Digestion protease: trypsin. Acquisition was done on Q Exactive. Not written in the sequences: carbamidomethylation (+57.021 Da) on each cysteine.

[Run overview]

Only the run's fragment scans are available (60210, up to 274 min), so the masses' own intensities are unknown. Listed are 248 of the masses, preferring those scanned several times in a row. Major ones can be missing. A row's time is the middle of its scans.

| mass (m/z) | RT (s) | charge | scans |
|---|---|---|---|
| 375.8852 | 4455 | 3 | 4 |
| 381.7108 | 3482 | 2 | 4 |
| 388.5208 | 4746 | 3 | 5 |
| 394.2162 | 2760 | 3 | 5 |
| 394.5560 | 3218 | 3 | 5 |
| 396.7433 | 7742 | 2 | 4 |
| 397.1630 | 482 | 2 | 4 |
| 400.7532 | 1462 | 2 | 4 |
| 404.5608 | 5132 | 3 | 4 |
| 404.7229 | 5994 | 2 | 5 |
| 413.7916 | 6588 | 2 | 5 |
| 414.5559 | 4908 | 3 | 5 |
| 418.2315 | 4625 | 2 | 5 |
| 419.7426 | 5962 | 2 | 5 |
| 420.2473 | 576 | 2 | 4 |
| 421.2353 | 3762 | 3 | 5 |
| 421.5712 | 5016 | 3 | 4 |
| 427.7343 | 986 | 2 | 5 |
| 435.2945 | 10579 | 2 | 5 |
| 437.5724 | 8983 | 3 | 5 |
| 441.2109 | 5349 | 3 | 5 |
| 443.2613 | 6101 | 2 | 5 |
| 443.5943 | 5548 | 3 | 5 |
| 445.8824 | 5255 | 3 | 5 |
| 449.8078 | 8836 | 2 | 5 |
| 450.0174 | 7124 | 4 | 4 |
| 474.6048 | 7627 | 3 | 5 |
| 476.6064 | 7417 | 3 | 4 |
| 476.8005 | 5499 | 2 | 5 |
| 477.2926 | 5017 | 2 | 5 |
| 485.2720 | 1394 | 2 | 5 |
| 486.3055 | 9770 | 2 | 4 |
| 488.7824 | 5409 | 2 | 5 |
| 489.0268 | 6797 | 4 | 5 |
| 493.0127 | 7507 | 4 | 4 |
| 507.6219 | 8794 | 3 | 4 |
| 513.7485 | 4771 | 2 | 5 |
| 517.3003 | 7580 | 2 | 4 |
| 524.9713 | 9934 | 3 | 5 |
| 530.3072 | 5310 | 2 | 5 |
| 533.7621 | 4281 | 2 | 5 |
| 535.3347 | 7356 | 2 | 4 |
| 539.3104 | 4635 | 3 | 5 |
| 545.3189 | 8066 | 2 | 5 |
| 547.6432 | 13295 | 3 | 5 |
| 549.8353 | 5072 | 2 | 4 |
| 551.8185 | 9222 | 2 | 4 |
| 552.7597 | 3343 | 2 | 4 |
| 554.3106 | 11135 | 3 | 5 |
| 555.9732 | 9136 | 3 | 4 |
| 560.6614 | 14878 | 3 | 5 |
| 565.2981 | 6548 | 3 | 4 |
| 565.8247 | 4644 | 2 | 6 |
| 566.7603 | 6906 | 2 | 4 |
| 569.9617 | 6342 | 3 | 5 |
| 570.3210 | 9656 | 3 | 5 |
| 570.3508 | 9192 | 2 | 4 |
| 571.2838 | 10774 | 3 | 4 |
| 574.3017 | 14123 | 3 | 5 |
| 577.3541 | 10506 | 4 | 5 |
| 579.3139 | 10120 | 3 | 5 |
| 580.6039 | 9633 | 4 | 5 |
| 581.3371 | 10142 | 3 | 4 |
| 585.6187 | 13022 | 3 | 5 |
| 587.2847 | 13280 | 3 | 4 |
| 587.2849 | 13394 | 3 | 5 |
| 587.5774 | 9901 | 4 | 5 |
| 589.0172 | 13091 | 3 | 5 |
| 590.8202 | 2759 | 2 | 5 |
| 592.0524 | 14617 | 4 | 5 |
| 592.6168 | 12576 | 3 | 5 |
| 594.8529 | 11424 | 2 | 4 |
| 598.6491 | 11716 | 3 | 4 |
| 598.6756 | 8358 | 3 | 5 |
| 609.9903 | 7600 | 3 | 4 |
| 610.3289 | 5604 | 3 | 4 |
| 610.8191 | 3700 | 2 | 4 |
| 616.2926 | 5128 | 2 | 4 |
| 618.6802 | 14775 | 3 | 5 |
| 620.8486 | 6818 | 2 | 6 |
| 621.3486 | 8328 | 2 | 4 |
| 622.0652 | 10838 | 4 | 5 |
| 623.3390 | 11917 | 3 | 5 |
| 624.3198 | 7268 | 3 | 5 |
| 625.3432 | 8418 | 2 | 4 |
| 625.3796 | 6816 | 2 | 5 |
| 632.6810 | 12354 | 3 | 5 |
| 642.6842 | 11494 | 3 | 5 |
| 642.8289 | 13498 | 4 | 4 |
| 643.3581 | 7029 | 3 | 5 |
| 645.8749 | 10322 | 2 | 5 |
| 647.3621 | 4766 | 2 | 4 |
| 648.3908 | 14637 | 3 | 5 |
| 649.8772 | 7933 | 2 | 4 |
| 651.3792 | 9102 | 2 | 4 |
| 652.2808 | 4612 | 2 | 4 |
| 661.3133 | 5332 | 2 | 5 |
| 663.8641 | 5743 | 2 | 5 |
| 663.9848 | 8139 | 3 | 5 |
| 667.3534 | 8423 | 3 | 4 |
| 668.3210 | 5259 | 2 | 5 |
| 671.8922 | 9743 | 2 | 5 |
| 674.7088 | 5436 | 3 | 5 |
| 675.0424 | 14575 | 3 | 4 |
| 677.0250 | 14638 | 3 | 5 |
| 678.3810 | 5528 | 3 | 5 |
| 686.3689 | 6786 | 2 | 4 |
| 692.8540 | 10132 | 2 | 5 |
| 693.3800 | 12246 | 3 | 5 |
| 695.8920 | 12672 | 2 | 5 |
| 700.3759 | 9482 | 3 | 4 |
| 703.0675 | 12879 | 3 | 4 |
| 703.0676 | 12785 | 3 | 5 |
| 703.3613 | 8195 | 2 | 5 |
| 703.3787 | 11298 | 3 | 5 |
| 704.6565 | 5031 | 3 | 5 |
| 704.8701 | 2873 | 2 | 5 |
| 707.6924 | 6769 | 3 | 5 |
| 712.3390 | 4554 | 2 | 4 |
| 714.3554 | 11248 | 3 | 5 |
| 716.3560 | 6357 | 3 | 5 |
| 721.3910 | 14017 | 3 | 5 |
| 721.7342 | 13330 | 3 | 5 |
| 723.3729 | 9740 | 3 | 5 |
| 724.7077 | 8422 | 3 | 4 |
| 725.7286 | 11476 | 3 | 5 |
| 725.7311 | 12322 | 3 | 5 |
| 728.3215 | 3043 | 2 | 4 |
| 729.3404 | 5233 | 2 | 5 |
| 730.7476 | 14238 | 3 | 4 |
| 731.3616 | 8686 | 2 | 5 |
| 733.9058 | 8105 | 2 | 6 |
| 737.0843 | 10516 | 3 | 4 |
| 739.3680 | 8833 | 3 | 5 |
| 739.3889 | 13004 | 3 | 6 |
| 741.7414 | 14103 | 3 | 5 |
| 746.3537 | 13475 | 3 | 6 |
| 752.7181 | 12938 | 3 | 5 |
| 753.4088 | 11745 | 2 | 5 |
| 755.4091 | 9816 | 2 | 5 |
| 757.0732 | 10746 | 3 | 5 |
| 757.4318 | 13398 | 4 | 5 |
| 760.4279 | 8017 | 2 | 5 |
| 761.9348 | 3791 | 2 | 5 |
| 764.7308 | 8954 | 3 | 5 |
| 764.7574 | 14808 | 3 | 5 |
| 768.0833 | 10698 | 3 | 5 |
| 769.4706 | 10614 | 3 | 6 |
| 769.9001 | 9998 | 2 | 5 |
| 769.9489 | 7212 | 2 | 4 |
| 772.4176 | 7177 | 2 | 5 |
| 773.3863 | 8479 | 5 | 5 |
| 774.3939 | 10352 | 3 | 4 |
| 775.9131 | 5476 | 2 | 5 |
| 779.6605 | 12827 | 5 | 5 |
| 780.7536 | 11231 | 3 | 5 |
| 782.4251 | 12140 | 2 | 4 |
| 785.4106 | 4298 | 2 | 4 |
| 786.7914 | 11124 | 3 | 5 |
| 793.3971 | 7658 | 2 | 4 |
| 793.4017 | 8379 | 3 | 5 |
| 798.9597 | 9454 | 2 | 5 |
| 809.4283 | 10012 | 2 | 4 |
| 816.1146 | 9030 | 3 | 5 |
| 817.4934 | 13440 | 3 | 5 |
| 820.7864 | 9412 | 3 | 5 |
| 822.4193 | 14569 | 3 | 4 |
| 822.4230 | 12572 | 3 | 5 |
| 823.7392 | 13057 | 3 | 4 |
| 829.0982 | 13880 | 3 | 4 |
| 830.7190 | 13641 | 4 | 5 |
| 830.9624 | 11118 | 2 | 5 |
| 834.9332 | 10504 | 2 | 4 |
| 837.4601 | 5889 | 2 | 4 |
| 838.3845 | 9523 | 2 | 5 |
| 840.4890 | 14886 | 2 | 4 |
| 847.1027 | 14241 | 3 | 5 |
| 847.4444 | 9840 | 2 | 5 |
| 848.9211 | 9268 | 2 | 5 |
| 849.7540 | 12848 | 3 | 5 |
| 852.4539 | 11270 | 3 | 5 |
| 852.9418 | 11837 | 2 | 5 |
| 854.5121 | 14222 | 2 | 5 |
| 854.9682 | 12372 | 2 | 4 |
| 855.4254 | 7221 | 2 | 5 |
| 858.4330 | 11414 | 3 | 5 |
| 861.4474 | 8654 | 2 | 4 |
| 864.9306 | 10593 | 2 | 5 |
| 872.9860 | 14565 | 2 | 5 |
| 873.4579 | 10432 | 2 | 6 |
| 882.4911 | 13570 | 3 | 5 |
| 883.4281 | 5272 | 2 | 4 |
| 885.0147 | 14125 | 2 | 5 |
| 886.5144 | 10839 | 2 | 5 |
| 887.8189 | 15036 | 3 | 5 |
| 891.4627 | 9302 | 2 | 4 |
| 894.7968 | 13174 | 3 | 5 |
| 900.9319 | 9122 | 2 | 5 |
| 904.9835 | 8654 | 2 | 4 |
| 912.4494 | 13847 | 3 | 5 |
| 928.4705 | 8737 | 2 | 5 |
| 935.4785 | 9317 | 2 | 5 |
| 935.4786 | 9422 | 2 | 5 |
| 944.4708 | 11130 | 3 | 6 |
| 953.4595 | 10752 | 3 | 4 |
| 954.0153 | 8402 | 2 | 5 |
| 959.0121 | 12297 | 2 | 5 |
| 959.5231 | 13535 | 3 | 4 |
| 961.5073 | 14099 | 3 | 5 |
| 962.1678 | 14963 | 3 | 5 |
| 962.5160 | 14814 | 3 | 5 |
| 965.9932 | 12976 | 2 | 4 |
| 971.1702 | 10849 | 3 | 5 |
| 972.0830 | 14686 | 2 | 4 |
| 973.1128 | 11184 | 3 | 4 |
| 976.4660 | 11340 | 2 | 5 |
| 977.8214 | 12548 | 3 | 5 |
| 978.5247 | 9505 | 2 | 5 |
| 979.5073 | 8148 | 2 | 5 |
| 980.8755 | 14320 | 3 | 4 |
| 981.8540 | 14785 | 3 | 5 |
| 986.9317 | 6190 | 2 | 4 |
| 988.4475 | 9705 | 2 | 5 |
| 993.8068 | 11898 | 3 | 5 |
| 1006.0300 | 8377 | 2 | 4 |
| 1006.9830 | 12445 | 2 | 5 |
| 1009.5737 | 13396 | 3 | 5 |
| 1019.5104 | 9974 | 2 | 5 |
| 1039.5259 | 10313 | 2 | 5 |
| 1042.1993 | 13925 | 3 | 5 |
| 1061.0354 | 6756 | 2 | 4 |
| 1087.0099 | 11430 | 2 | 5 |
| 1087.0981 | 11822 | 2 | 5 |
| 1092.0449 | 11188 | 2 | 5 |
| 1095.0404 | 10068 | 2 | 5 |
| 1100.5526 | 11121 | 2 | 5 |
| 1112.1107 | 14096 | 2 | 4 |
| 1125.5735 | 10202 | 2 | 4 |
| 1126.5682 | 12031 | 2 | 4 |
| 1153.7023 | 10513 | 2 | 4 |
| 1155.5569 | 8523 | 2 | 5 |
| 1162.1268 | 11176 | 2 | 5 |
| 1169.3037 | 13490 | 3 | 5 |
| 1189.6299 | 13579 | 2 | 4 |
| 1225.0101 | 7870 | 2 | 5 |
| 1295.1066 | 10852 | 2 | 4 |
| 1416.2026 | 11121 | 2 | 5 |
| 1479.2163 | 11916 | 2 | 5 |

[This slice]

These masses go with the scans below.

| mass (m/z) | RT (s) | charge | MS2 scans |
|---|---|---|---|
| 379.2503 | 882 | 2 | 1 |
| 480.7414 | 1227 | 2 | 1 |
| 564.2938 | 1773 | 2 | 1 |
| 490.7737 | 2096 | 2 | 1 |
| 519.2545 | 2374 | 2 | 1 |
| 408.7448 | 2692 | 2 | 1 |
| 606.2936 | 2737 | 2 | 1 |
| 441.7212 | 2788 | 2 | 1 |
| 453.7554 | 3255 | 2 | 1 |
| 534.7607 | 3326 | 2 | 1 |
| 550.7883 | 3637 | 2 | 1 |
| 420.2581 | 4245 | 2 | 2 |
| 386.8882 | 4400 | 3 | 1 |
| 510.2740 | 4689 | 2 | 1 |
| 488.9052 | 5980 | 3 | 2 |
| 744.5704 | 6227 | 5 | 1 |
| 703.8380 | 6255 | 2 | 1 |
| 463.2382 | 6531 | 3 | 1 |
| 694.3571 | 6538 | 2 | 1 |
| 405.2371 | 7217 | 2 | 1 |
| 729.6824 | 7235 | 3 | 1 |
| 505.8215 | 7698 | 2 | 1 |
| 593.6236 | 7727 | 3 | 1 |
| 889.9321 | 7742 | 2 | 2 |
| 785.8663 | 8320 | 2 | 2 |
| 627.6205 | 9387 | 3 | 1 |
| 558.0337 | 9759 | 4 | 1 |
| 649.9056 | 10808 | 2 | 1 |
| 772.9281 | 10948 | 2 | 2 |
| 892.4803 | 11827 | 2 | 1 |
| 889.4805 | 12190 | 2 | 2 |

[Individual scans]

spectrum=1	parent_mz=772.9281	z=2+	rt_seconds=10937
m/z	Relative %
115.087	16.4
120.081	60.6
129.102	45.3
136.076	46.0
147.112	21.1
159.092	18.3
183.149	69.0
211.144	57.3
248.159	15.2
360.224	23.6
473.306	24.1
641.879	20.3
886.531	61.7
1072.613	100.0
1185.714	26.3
What it could be:
1) FDPLWNSLVIGGVK (99%)
Annotation:
- 120.08: Imm-F
- 129.10: y1-H2O
- 147.11: y1
- 159.09: Imm-W
- 183.15: int(PL-CO)
- 211.14: int(PL)
- 360.22: y4
- 473.31: y5
- 641.88: y12^2
- 886.53: y9
- 1072.61: y10

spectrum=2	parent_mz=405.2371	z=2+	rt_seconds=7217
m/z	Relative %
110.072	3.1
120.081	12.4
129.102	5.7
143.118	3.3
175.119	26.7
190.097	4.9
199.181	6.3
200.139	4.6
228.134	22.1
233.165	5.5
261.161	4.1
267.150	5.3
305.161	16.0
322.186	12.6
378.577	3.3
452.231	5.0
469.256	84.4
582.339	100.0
What it could be:
1) GGIIFFR (95%)
Annotation:
- 120.08: Imm-F
- 175.12: y1
- 200.14: a3
- 228.13: b3
- 233.17: int(IF-CO)
- 261.16: int(IF)
- 305.16: y2-NH3
- 322.19: y2
- 452.23: y3-NH3
- 469.26: y3
- 582.34: y4

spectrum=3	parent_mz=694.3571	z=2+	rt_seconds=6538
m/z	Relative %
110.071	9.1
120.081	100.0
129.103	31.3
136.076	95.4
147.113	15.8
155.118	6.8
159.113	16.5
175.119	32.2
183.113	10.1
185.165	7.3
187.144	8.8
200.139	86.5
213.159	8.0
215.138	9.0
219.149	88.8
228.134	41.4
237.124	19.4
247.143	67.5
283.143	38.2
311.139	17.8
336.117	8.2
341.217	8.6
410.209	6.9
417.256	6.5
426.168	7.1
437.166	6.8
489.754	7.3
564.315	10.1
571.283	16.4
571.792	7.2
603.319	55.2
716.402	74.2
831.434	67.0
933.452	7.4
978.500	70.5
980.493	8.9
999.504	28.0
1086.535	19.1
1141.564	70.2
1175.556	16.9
What it could be:
1) VFYFDIGENKR (99%)
Annotation:
- 120.08: Imm-F
- 136.08: Imm-Y
- 175.12: y1
- 219.15: a2
- 247.14: b2
- 283.14: int(FY-CO)
- 311.14: int(FY)
- 410.21: b3
- 417.26: y3
- 426.17: int(YFD)
- 489.75: y8^2
- 571.28: y9^2
- 603.32: y5
- 716.40: y6
- 831.43: y7
- 978.50: y8
- 1141.56: y9

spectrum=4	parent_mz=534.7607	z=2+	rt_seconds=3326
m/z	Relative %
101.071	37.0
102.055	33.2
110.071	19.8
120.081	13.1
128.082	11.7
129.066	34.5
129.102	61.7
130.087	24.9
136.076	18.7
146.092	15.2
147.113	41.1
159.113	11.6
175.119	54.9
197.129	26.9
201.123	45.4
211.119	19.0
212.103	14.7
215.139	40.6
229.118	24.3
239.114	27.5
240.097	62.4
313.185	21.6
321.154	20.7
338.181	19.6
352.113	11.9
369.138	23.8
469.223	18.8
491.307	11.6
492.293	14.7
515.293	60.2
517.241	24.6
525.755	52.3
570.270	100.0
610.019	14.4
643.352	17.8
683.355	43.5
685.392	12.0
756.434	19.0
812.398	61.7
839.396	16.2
What it could be:
1) QQEITMYR (99%)
Annotation:
- 101.07: a1
- 102.06: Imm-E
- 136.08: Imm-Y
- 175.12: y1
- 197.13: int(IT-H2O)
- 215.14: int(IT)
- 239.11: b2-H2O
- 240.10: b2-NH3
- 321.15: y2-NH3
- 338.18: y2
- 369.14: b3-NH3
- 469.22: y3
- 525.76: precursor-H2O^2
- 570.27: y4
- 683.36: y5
- 812.40: y6

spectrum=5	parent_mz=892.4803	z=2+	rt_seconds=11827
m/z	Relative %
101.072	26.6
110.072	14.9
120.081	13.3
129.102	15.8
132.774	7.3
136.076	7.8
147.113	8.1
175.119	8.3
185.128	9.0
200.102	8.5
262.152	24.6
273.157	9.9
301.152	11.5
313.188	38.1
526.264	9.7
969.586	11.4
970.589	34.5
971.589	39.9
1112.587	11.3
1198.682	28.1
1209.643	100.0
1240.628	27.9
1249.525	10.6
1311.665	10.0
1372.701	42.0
What it could be:
1) IAQVYPQALYYWLR (90%)
Annotation:
- 101.07: Imm-Q
- 136.08: Imm-Y
- 175.12: y1
- 185.13: b2
- 200.10: int(AQ)
- 313.19: b3
- 1112.59: y8
- 1209.64: y9
- 1372.70: y10

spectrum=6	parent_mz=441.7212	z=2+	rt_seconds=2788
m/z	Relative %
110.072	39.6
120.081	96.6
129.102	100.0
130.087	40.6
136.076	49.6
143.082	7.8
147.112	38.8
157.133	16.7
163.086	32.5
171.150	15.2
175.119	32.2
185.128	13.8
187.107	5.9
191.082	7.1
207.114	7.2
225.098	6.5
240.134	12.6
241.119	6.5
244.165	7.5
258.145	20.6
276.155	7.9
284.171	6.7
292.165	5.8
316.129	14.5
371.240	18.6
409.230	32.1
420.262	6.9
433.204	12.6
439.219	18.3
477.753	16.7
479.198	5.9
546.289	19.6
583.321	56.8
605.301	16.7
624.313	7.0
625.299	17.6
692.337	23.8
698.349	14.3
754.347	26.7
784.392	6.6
What it could be: no reliable match

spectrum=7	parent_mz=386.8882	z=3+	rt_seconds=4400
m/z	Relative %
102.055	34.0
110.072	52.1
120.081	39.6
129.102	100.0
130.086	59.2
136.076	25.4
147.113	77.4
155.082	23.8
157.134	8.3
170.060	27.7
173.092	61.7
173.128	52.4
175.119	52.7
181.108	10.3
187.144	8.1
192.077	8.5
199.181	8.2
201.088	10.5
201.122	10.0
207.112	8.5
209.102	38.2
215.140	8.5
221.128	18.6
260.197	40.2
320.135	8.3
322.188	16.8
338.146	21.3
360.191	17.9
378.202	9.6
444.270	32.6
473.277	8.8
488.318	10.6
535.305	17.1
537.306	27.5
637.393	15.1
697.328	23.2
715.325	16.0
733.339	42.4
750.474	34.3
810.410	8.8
What it could be:
1) AEAHLYTIIK (99%)
Annotation:
- 102.06: Imm-E
- 110.07: Imm-H
- 129.10: y1-H2O
- 130.09: y1-NH3
- 136.08: Imm-Y
- 147.11: y1
- 173.09: a2
- 187.14: y3^2
- 201.09: b2
- 260.20: y2
- 320.14: int(EAH-H2O)
- 322.19: int(AHL)
- 338.15: int(EAH)
- 360.19: int(LYT-H2O)
- 378.20: int(LYT)
- 444.27: y7^2
- 535.31: y9-H2O^2
- 637.39: y5
- 750.47: y6

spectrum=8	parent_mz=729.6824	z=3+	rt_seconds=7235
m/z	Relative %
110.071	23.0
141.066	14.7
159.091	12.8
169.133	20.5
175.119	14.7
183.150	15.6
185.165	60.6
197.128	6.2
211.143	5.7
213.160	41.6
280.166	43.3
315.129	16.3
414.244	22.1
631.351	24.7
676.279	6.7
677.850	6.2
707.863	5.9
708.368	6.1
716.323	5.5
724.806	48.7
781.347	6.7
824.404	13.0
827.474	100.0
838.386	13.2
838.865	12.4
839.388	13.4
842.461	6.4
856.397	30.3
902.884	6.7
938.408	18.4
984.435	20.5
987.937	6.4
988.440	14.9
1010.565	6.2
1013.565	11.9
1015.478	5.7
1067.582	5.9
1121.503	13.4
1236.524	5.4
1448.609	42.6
What it could be:
1) IVVAENLPDDHCYQNLMR (99%)
Annotation:
- 110.07: Imm-H
- 175.12: y1
- 183.15: int(LP-CO)
- 185.17: a2
- 211.14: int(LP)
- 213.16: b2
- 315.13: int(AEN)
- 676.28: y10^2
- 724.81: y11^2
- 781.35: y12^2
- 824.40: y6
- 902.88: y14^2
- 938.41: y15^2
- 984.44: y7
- 987.94: y16^2
- 988.44: y16^2 isotope
- 1121.50: y8
- 1236.52: y9
- 1448.61: y11

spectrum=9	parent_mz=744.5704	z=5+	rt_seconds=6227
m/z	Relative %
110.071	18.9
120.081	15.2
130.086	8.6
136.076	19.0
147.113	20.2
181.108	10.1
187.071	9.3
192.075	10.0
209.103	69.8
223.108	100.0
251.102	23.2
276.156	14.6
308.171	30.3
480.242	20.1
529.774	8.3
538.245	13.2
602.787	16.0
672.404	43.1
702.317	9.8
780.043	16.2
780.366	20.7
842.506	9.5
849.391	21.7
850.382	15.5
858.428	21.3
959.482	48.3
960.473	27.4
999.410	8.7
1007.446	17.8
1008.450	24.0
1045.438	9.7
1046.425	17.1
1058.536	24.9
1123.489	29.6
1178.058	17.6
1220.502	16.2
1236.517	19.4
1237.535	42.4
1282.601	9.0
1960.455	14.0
What it could be: no reliable match

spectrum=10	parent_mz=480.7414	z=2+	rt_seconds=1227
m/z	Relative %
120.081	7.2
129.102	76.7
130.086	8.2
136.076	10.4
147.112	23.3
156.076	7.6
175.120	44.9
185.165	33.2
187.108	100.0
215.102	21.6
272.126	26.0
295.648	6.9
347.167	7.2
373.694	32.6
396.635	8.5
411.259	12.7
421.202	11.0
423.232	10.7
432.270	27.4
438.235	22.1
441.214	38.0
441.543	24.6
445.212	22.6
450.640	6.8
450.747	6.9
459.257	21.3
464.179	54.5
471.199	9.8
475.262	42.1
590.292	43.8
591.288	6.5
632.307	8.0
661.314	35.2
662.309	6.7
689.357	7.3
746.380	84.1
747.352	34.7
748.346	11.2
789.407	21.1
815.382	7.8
What it could be:
1) DVGVDKGDR (99%)
Annotation:
- 175.12: y1
- 187.11: a2
- 215.10: b2
- 272.13: b3
- 295.65: y5^2
- 347.17: y3
- 373.69: y7^2
- 423.23: y8^2
- 475.26: y4
- 590.29: y5
- 689.36: y6
- 746.38: y7

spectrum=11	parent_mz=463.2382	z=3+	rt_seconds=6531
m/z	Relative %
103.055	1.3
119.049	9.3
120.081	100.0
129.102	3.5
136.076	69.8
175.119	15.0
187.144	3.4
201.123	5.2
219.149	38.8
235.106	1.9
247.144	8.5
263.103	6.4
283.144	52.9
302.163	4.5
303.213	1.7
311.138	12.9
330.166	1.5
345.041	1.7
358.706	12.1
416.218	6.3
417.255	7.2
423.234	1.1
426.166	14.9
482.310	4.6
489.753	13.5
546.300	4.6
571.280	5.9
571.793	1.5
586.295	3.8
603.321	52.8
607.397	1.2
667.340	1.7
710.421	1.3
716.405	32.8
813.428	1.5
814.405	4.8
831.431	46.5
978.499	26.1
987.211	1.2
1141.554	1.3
The same neutral mass as scan 3, at another charge and at about the same time. The peaks in common include that scan's y3, y5, y6, y7, y8, y8^2, y9 and y9^2.
What it could be:
1) VFYFDIGENKR (99%)
Annotation:
- 120.08: Imm-F
- 136.08: Imm-Y
- 175.12: y1
- 219.15: a2
- 235.11: int(FD-CO)
- 247.14: b2
- 263.10: int(FD)
- 283.14: int(FY-CO)
- 302.16: y5^2
- 303.21: y2
- 311.14: int(FY)
- 358.71: y6^2
- 416.22: y7^2
- 417.26: y3
- 426.17: int(YFD)
- 489.75: y8^2
- 546.30: y4
- 571.28: y9^2
- 586.30: y5-NH3
- 603.32: y5
- 716.41: y6
- 814.41: y7-NH3
- 831.43: y7
- 978.50: y8
- 1141.55: y9

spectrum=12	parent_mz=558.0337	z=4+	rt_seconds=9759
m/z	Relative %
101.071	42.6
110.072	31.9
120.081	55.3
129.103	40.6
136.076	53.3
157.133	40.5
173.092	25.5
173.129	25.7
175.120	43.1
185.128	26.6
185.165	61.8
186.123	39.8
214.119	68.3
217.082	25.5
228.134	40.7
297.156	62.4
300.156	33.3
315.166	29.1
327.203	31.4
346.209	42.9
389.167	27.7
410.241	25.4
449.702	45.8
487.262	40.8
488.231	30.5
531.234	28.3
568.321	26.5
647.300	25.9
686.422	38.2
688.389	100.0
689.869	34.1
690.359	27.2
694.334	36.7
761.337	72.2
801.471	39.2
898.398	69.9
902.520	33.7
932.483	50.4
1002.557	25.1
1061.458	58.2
What it could be:
1) TDTAVQILNVLYHNCPSQR (99%)
Annotation:
- 101.07: Imm-Q
- 110.07: Imm-H
- 136.08: Imm-Y
- 175.12: y1
- 217.08: b2
- 327.20: int(LNV)
- 389.17: b4
- 449.70: y7^2
- 487.26: y4
- 488.23: b5
- 531.23: y8^2
- 647.30: y5
- 694.33: y11^2
- 761.34: y6
- 898.40: y7
- 1061.46: y8

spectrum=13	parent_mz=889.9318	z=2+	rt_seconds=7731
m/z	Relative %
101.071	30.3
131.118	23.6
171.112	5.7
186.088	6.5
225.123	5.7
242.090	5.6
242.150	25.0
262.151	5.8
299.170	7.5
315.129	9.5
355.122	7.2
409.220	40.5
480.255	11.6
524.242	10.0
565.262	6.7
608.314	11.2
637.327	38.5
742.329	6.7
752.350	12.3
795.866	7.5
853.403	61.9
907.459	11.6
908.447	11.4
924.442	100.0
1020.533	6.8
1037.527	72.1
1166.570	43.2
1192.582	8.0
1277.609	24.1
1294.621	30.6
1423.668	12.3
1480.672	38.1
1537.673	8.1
What it could be:
1) LGQGEQELATDLDFSR (99%)
Annotation:
- 101.07: Imm-Q
- 171.11: b2
- 186.09: int(GQ)
- 262.15: y2
- 299.17: b3
- 315.13: int(QGE)
- 409.22: y3
- 524.24: y4
- 637.33: y5
- 742.33: b7
- 752.35: y6
- 795.87: y14-H2O^2
- 853.40: y7
- 908.45: b9-H2O
- 924.44: y8
- 1037.53: y9
- 1166.57: y10
- 1277.61: y11-NH3
- 1294.62: y11
- 1423.67: y12
- 1480.67: y13

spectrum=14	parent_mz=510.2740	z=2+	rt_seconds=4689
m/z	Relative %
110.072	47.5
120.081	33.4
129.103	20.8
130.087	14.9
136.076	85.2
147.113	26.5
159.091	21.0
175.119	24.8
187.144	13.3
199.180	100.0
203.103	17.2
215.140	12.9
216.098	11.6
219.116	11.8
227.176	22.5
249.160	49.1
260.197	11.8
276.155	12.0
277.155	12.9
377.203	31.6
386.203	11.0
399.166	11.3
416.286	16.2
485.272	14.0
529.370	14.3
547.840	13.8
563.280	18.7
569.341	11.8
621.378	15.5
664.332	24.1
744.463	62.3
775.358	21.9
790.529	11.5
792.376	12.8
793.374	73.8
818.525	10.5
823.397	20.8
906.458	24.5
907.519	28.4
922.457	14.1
What it could be: no reliable match

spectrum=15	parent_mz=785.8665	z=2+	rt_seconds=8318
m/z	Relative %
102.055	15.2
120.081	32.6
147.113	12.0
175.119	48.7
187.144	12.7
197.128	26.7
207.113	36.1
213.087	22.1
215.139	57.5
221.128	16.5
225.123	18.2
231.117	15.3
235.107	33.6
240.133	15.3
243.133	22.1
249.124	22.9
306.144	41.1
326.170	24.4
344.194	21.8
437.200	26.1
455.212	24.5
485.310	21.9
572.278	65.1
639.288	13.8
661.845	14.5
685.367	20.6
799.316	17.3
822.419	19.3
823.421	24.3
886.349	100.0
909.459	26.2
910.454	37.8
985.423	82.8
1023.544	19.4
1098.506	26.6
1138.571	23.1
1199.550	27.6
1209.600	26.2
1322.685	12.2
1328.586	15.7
What it could be:
1) ELETLVSCGMFER (99%)
Annotation:
- 102.06: a1
- 120.08: Imm-F
- 175.12: y1
- 215.14: a2
- 225.12: b2-H2O
- 243.13: b2
- 455.21: b4-H2O
- 639.29: y5
- 685.37: b6
- 799.32: y6
- 886.35: y7
- 985.42: y8
- 1098.51: y9
- 1199.55: y10
- 1328.59: y11

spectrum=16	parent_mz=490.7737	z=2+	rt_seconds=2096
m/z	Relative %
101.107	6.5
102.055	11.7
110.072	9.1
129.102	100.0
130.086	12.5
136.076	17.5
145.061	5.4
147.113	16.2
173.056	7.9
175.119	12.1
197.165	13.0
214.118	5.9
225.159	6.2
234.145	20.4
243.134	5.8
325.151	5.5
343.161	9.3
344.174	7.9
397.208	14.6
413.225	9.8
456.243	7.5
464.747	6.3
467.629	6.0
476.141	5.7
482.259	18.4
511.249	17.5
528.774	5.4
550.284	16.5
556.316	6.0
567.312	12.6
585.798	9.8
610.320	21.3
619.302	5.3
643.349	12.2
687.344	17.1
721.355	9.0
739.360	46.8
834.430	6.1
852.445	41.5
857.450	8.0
What it could be:
1) KLEVNYSK (99%)
Annotation:
- 101.11: a1
- 102.06: Imm-E
- 129.10: y1-H2O
- 130.09: y1-NH3
- 136.08: Imm-Y
- 147.11: y1
- 214.12: int(VN)
- 225.16: b2-NH3
- 234.15: y2
- 243.13: int(LE)
- 325.15: int(EVN-H2O)
- 343.16: int(EVN)
- 397.21: y3
- 456.24: int(LEVN)
- 482.26: precursor-NH3^2
- 511.25: y4
- 567.31: b5-NH3
- 610.32: y5
- 721.36: y6-H2O
- 739.36: y6
- 834.43: b7
- 852.45: y7

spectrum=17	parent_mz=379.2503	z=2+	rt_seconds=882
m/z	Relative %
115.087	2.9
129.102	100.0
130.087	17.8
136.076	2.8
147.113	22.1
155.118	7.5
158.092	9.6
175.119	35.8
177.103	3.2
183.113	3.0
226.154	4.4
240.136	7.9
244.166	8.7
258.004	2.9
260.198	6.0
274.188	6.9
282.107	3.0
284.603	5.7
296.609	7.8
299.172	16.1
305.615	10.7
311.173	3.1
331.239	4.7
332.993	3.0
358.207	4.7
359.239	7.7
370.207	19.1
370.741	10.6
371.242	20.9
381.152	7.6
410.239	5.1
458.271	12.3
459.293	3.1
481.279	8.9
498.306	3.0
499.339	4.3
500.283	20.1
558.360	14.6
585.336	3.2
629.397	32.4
What it could be:
1) KAVQALK (99%)
Annotation:
- 129.10: y1-H2O
- 130.09: y1-NH3
- 147.11: y1
- 183.11: b2-NH3
- 260.20: y2
- 299.17: int(AVQ)
- 331.24: y3
- 370.21: int(AVQA)
- 370.74: precursor-NH3^2
- 410.24: b4-NH3
- 459.29: y4
- 481.28: b5-NH3
- 498.31: b5
- 558.36: y5
- 629.40: y6

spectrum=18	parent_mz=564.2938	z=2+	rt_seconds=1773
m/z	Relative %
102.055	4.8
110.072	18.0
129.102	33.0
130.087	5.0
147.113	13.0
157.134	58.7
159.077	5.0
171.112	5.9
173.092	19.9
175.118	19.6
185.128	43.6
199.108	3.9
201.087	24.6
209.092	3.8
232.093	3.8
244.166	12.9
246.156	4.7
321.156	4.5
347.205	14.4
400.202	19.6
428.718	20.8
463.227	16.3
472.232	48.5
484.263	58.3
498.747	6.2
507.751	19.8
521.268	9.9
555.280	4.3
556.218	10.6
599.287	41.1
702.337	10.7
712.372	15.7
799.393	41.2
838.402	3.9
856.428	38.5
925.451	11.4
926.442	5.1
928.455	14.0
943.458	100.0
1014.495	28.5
What it could be:
1) LASGSIDHTAR (99%)
Annotation:
- 110.07: Imm-H
- 157.13: a2
- 159.08: int(AS)
- 173.09: int(TA)
- 175.12: y1
- 185.13: b2
- 232.09: int(SGS)
- 244.17: a3
- 246.16: y2
- 347.21: y3
- 400.20: y7^2
- 428.72: y8^2
- 463.23: y9-H2O^2
- 472.23: y9^2
- 484.26: y4
- 498.75: y10-H2O^2
- 507.75: y10^2
- 599.29: y5
- 712.37: y6
- 856.43: y8
- 925.45: y9-H2O
- 926.44: y9-NH3
- 943.46: y9
- 1014.50: y10

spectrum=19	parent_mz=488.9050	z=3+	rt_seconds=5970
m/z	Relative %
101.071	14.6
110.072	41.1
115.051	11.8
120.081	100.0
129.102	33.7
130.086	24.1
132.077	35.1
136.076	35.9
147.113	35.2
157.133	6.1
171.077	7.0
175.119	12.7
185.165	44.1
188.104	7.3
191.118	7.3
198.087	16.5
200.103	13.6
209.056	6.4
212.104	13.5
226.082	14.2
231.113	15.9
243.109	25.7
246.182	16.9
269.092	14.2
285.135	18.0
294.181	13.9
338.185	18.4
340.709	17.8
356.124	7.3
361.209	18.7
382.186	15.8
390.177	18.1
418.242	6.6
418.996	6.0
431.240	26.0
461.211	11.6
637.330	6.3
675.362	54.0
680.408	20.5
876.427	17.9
What it could be:
1) NQFAQSNPFHFK (99%)
Annotation:
- 101.07: Imm-Q
- 110.07: Imm-H
- 120.08: Imm-F
- 129.10: y1-H2O
- 130.09: y1-NH3
- 147.11: y1
- 200.10: int(AQ)
- 212.10: int(NP)
- 226.08: b2-NH3
- 243.11: b2
- 285.14: int(FH)
- 294.18: y2
- 338.19: y5^2
- 382.19: int(PFH)
- 390.18: b3
- 431.24: y3
- 461.21: b4
- 675.36: y5

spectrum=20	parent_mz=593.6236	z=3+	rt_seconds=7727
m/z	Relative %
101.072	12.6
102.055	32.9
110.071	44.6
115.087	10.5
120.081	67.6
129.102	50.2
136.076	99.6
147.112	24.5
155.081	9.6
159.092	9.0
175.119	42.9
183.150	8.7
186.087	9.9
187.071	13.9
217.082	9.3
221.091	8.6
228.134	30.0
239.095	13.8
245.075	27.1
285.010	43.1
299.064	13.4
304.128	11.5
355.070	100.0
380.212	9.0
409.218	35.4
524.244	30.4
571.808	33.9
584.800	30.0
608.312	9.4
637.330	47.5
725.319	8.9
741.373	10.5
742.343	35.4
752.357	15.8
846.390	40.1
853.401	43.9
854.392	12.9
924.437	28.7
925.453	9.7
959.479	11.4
The same neutral mass as scan 13, at another charge and at about the same time. The peaks in common include that scan's b7, y3, y4, y5, y6, y7 and y8.
What it could be:
1) LGQGEQELATDLDFSR (99%)
Annotation:
- 101.07: Imm-Q
- 102.06: Imm-E
- 120.08: Imm-F
- 175.12: y1
- 409.22: y3
- 524.24: y4
- 637.33: y5
- 742.34: b7
- 752.36: y6
- 853.40: y7
- 924.44: y8

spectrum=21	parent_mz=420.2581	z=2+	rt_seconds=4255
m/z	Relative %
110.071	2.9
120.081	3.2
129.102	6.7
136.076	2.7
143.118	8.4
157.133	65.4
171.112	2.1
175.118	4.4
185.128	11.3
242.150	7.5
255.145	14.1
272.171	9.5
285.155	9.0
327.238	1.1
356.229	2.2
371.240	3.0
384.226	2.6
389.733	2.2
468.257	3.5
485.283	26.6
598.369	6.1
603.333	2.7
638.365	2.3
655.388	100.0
What it could be:
1) AIGINVPR (99%)
Annotation:
- 143.12: int(IG-CO)
- 157.13: a2
- 171.11: int(IG)
- 175.12: y1
- 185.13: b2
- 242.15: b3
- 255.15: y2-NH3
- 272.17: y2
- 285.16: int(GIN)
- 371.24: y3
- 384.23: int(GINV)
- 468.26: y4-NH3
- 485.28: y4
- 598.37: y5
- 638.37: y6-NH3
- 655.39: y6

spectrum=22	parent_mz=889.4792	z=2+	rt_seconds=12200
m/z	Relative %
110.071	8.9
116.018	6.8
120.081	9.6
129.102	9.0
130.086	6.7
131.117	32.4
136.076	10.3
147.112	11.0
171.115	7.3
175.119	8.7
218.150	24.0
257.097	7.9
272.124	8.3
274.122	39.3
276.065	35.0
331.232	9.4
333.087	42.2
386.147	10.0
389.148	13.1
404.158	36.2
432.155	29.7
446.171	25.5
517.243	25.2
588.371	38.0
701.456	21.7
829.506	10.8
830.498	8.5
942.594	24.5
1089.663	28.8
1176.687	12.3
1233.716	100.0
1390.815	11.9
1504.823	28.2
What it could be:
1) ICDGVGSFLQLSGLLAK (99%)
Annotation:
- 120.08: Imm-F
- 129.10: y1-H2O
- 130.09: y1-NH3
- 147.11: y1
- 218.15: y2
- 272.12: int(DGV)
- 274.12: b2
- 276.07: int(CD)
- 331.23: y3
- 333.09: int(CDG)
- 389.15: b3
- 432.16: int(CDGV)
- 446.17: b4
- 588.37: y6
- 701.46: y7
- 829.51: y8
- 942.59: y9
- 1089.66: y10
- 1176.69: y11
- 1233.72: y12
- 1504.82: y15

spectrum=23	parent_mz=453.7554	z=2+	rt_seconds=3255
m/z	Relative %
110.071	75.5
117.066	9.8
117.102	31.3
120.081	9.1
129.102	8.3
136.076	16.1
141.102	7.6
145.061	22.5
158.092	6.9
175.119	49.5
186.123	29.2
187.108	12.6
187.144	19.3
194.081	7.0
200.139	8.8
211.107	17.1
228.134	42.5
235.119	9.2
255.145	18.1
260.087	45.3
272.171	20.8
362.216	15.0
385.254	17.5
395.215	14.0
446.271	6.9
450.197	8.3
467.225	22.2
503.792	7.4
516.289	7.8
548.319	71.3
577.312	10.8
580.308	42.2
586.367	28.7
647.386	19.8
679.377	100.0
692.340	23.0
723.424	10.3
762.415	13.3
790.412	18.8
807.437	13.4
What it could be:
1) VQVLYER (99%)
Annotation:
- 136.08: Imm-Y
- 158.09: y1-NH3
- 175.12: y1
- 200.14: a2
- 211.11: b2-NH3
- 228.13: b2
- 395.22: y6-H2O^2
- 450.20: y3-NH3
- 467.23: y3
- 580.31: y4
- 679.38: y5
- 790.41: y6-NH3
- 807.44: y6
Probably co-isolated: SGDVYIPR (2+), giving b2 145.06, b3 260.09, y2 272.17, y3 385.25, y4 548.32, y5 647.39, y6 762.42

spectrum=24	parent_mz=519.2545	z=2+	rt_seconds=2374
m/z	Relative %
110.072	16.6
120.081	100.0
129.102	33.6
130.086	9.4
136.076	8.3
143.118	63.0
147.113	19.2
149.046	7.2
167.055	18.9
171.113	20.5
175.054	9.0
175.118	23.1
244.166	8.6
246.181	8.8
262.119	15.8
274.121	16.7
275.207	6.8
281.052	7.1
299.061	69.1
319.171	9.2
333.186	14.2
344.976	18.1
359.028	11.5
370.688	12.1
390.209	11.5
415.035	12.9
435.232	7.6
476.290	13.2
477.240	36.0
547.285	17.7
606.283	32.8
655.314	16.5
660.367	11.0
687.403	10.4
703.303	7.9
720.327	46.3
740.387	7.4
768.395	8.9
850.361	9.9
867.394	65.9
What it could be:
1) AVFNESAGSR (99%)
Annotation:
- 120.08: Imm-F
- 143.12: a2
- 171.11: b2
- 175.12: y1
- 262.12: int(FN)
- 319.17: y3
- 390.21: y4
- 477.24: y5
- 606.28: y6
- 703.30: y7-NH3
- 720.33: y7
- 850.36: y8-NH3
- 867.39: y8

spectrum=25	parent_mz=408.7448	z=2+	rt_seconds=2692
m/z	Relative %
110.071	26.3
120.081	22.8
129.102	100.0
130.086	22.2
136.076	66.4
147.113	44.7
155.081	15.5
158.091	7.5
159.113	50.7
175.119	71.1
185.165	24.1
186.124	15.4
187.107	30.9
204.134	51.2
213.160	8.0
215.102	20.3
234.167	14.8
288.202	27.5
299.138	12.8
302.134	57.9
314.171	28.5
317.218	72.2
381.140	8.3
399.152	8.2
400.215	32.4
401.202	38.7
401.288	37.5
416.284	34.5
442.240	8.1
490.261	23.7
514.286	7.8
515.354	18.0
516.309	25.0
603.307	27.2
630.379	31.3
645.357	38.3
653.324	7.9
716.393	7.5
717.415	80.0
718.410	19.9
What it could be:
1) VSDVVLGK (99%)
Annotation:
- 129.10: y1-H2O
- 130.09: y1-NH3
- 147.11: y1
- 159.11: a2
- 185.17: int(VL-CO)
- 186.12: y2-H2O
- 187.11: b2
- 204.13: y2
- 213.16: int(VL)
- 215.10: int(DV)
- 302.13: b3
- 314.17: int(DVV)
- 317.22: y3
- 401.20: b4
- 416.28: y4
- 515.35: y5
- 630.38: y6
- 717.42: y7

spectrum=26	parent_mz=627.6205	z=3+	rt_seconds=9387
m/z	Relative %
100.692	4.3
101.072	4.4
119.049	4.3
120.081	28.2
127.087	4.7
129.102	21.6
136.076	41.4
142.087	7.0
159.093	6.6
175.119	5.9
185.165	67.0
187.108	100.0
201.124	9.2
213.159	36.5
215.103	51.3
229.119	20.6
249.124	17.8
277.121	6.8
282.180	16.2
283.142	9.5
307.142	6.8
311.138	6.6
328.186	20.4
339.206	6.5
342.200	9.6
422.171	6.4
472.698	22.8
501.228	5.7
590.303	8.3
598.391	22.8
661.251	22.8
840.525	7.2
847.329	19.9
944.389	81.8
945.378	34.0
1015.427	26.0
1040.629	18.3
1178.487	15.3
What it could be:
1) DVLVEFYAPWCGHCK (99%)
Annotation:
- 120.08: Imm-F
- 129.10: y1-H2O
- 136.08: Imm-Y
- 159.09: Imm-W
- 185.17: int(VL-CO)
- 187.11: a2
- 201.12: int(VE-CO)
- 213.16: int(VL)
- 215.10: b2
- 229.12: int(VE)
- 249.12: int(EF-CO)
- 277.12: int(EF)
- 283.14: int(FY-CO)
- 307.14: y2
- 311.14: int(FY)
- 328.19: b3
- 342.20: int(LVE)
- 472.70: y7^2
- 501.23: y4
- 661.25: y5
- 847.33: y6
- 944.39: y7
- 1015.43: y8
- 1178.49: y9

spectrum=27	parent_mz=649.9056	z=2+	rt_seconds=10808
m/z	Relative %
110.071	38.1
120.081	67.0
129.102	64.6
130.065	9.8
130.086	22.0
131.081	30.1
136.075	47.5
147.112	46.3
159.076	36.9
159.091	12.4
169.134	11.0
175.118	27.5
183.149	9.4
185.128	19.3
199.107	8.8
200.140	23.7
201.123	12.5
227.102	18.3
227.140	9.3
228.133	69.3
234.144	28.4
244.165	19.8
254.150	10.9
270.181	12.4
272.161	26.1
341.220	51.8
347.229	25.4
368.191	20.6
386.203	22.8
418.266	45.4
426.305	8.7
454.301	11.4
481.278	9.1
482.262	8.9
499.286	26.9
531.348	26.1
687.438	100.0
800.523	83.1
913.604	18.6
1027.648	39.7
What it could be:
1) SAINLLGVIALSK (99%)
Annotation:
- 129.10: y1-H2O
- 130.09: y1-NH3
- 131.08: a2
- 147.11: y1
- 159.08: b2
- 185.13: int(AI)
- 200.14: int(IN-CO)
- 201.12: int(LS)
- 228.13: int(IN)
- 234.14: y2
- 244.17: a3
- 254.15: b3-H2O
- 270.18: int(LGV)
- 272.16: b3
- 341.22: int(INL)
- 347.23: y3
- 368.19: b4-H2O
- 386.20: b4
- 418.27: y4
- 454.30: int(INLL)
- 481.28: b5-H2O
- 482.26: b5-NH3
- 499.29: b5
- 531.35: y5
- 687.44: y7
- 800.52: y8
- 913.60: y9
- 1027.65: y10

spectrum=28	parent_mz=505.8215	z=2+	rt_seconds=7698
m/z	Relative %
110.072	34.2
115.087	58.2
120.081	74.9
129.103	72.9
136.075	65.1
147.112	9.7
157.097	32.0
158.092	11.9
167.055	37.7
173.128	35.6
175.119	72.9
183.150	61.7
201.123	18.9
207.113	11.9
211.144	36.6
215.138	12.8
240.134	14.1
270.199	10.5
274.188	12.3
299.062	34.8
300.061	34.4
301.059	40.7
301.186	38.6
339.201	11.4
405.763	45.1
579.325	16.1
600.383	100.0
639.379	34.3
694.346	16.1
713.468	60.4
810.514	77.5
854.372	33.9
What it could be:
1) LSPLNLVVR (90%)
Annotation:
- 158.09: y1-NH3
- 173.13: a2
- 175.12: y1
- 201.12: b2
- 274.19: y2
- 405.76: y7^2
- 600.38: y5
- 713.47: y6
- 810.51: y7

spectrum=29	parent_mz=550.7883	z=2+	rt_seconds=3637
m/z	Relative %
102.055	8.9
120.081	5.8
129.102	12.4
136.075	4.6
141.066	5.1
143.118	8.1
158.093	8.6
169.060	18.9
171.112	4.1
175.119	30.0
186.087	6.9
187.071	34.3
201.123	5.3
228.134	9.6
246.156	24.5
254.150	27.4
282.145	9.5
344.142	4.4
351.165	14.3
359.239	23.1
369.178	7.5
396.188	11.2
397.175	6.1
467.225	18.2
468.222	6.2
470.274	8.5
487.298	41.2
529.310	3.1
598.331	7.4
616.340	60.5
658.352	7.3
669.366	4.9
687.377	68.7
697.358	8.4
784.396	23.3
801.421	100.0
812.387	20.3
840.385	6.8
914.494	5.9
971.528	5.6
What it could be:
1) EGINAEQLAR (99%)
Annotation:
- 102.06: a1
- 143.12: int(GI-CO)
- 158.09: y1-NH3
- 169.06: b2-H2O
- 171.11: int(GI)
- 175.12: y1
- 186.09: int(NA)
- 187.07: b2
- 228.13: int(IN)
- 246.16: y2
- 282.15: b3-H2O
- 359.24: y3
- 396.19: b4-H2O
- 397.18: b4-NH3
- 467.23: b5-H2O
- 470.27: y4-NH3
- 487.30: y4
- 598.33: y5-H2O
- 616.34: y5
- 669.37: y6-H2O
- 687.38: y6
- 784.40: y7-NH3
- 801.42: y7
- 971.53: y9

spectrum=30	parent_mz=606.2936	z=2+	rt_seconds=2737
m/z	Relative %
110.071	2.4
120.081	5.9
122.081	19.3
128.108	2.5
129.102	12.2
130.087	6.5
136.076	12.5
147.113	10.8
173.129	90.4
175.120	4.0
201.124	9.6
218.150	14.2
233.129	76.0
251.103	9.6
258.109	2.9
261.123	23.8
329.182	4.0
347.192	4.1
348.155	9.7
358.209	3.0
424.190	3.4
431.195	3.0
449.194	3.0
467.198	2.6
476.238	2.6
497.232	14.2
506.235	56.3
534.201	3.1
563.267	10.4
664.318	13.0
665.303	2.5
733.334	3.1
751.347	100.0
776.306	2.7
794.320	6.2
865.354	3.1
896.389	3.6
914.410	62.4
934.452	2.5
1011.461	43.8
What it could be:
1) SIPYSTSEEAK (99%)
Annotation:
- 129.10: y1-H2O
- 130.09: y1-NH3
- 136.08: Imm-Y
- 147.11: y1
- 173.13: a2
- 201.12: b2
- 218.15: y2
- 233.13: int(PY-CO)
- 251.10: int(YS)
- 261.12: int(PY)
- 329.18: y3-H2O
- 347.19: y3
- 348.16: int(PYS)
- 449.19: y8-NH3^2
- 476.24: y4
- 497.23: y9-H2O^2
- 506.24: y9^2
- 563.27: y5
- 664.32: y6
- 733.33: y7-H2O
- 751.35: y7
- 914.41: y8
- 1011.46: y9

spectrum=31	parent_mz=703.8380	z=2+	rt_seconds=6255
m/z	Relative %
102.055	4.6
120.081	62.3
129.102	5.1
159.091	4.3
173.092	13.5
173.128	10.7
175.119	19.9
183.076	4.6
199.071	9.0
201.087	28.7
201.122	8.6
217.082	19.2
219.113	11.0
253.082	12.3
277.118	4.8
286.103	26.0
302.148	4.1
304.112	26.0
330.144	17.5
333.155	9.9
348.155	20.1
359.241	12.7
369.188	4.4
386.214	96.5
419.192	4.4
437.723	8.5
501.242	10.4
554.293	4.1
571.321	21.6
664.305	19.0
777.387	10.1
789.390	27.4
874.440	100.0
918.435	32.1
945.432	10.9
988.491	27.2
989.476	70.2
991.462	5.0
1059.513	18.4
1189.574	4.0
What it could be:
1) EAFANPLYDPNR (99%)
Annotation:
- 102.06: a1
- 120.08: Imm-F
- 173.09: a2
- 175.12: y1
- 183.08: b2-H2O
- 201.09: b2
- 219.11: int(AF)
- 330.14: b3-H2O
- 333.16: int(FAN)
- 348.16: b3
- 369.19: y3-NH3
- 386.21: y3
- 419.19: b4
- 437.72: y7^2
- 501.24: y4
- 664.31: y5
- 777.39: y6
- 874.44: y7
- 988.49: y8
- 1059.51: y9
Probably co-isolated: TDSIAESMPDALR (2+), giving b2 217.08, b3 304.11, y3 359.24, y5 571.32, y7 789.39, y8 918.44, y9 989.48

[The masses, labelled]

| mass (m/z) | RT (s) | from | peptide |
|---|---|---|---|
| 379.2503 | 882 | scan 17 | KAVQALK |
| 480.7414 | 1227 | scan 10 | DVGVDKGDR |
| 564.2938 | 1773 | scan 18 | LASGSIDHTAR |
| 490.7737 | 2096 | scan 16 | KLEVNYSK |
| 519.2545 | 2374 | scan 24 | AVFNESAGSR |
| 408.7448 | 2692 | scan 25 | VSDVVLGK |
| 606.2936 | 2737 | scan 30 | SIPYSTSEEAK |
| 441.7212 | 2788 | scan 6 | unlabelled |
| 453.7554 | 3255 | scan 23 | VQVLYER |
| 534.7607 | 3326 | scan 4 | QQEITMYR |
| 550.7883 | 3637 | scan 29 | EGINAEQLAR |
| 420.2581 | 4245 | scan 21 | AIGINVPR |
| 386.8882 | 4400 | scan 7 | AEAHLYTIIK |
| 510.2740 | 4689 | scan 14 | unlabelled |
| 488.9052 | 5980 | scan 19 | NQFAQSNPFHFK |
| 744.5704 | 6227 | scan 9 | unlabelled |
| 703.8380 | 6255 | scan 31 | EAFANPLYDPNR |
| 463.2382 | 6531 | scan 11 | VFYFDIGENKR |
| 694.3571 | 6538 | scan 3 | VFYFDIGENKR |
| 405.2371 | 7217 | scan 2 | GGIIFFR |
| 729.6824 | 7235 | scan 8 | IVVAENLPDDHCYQNLMR |
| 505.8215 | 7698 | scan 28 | LSPLNLVVR |
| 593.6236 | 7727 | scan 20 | LGQGEQELATDLDFSR |
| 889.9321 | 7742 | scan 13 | LGQGEQELATDLDFSR |
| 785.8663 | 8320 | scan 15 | ELETLVSCGMFER |
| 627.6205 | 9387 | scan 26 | DVLVEFYAPWCGHCK |
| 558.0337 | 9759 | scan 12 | TDTAVQILNVLYHNCPSQR |
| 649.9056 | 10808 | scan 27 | SAINLLGVIALSK |
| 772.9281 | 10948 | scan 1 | FDPLWNSLVIGGVK |
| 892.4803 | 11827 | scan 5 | IAQVYPQALYYWLR |
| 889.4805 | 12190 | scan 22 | ICDGVGSFLQLSGLLAK |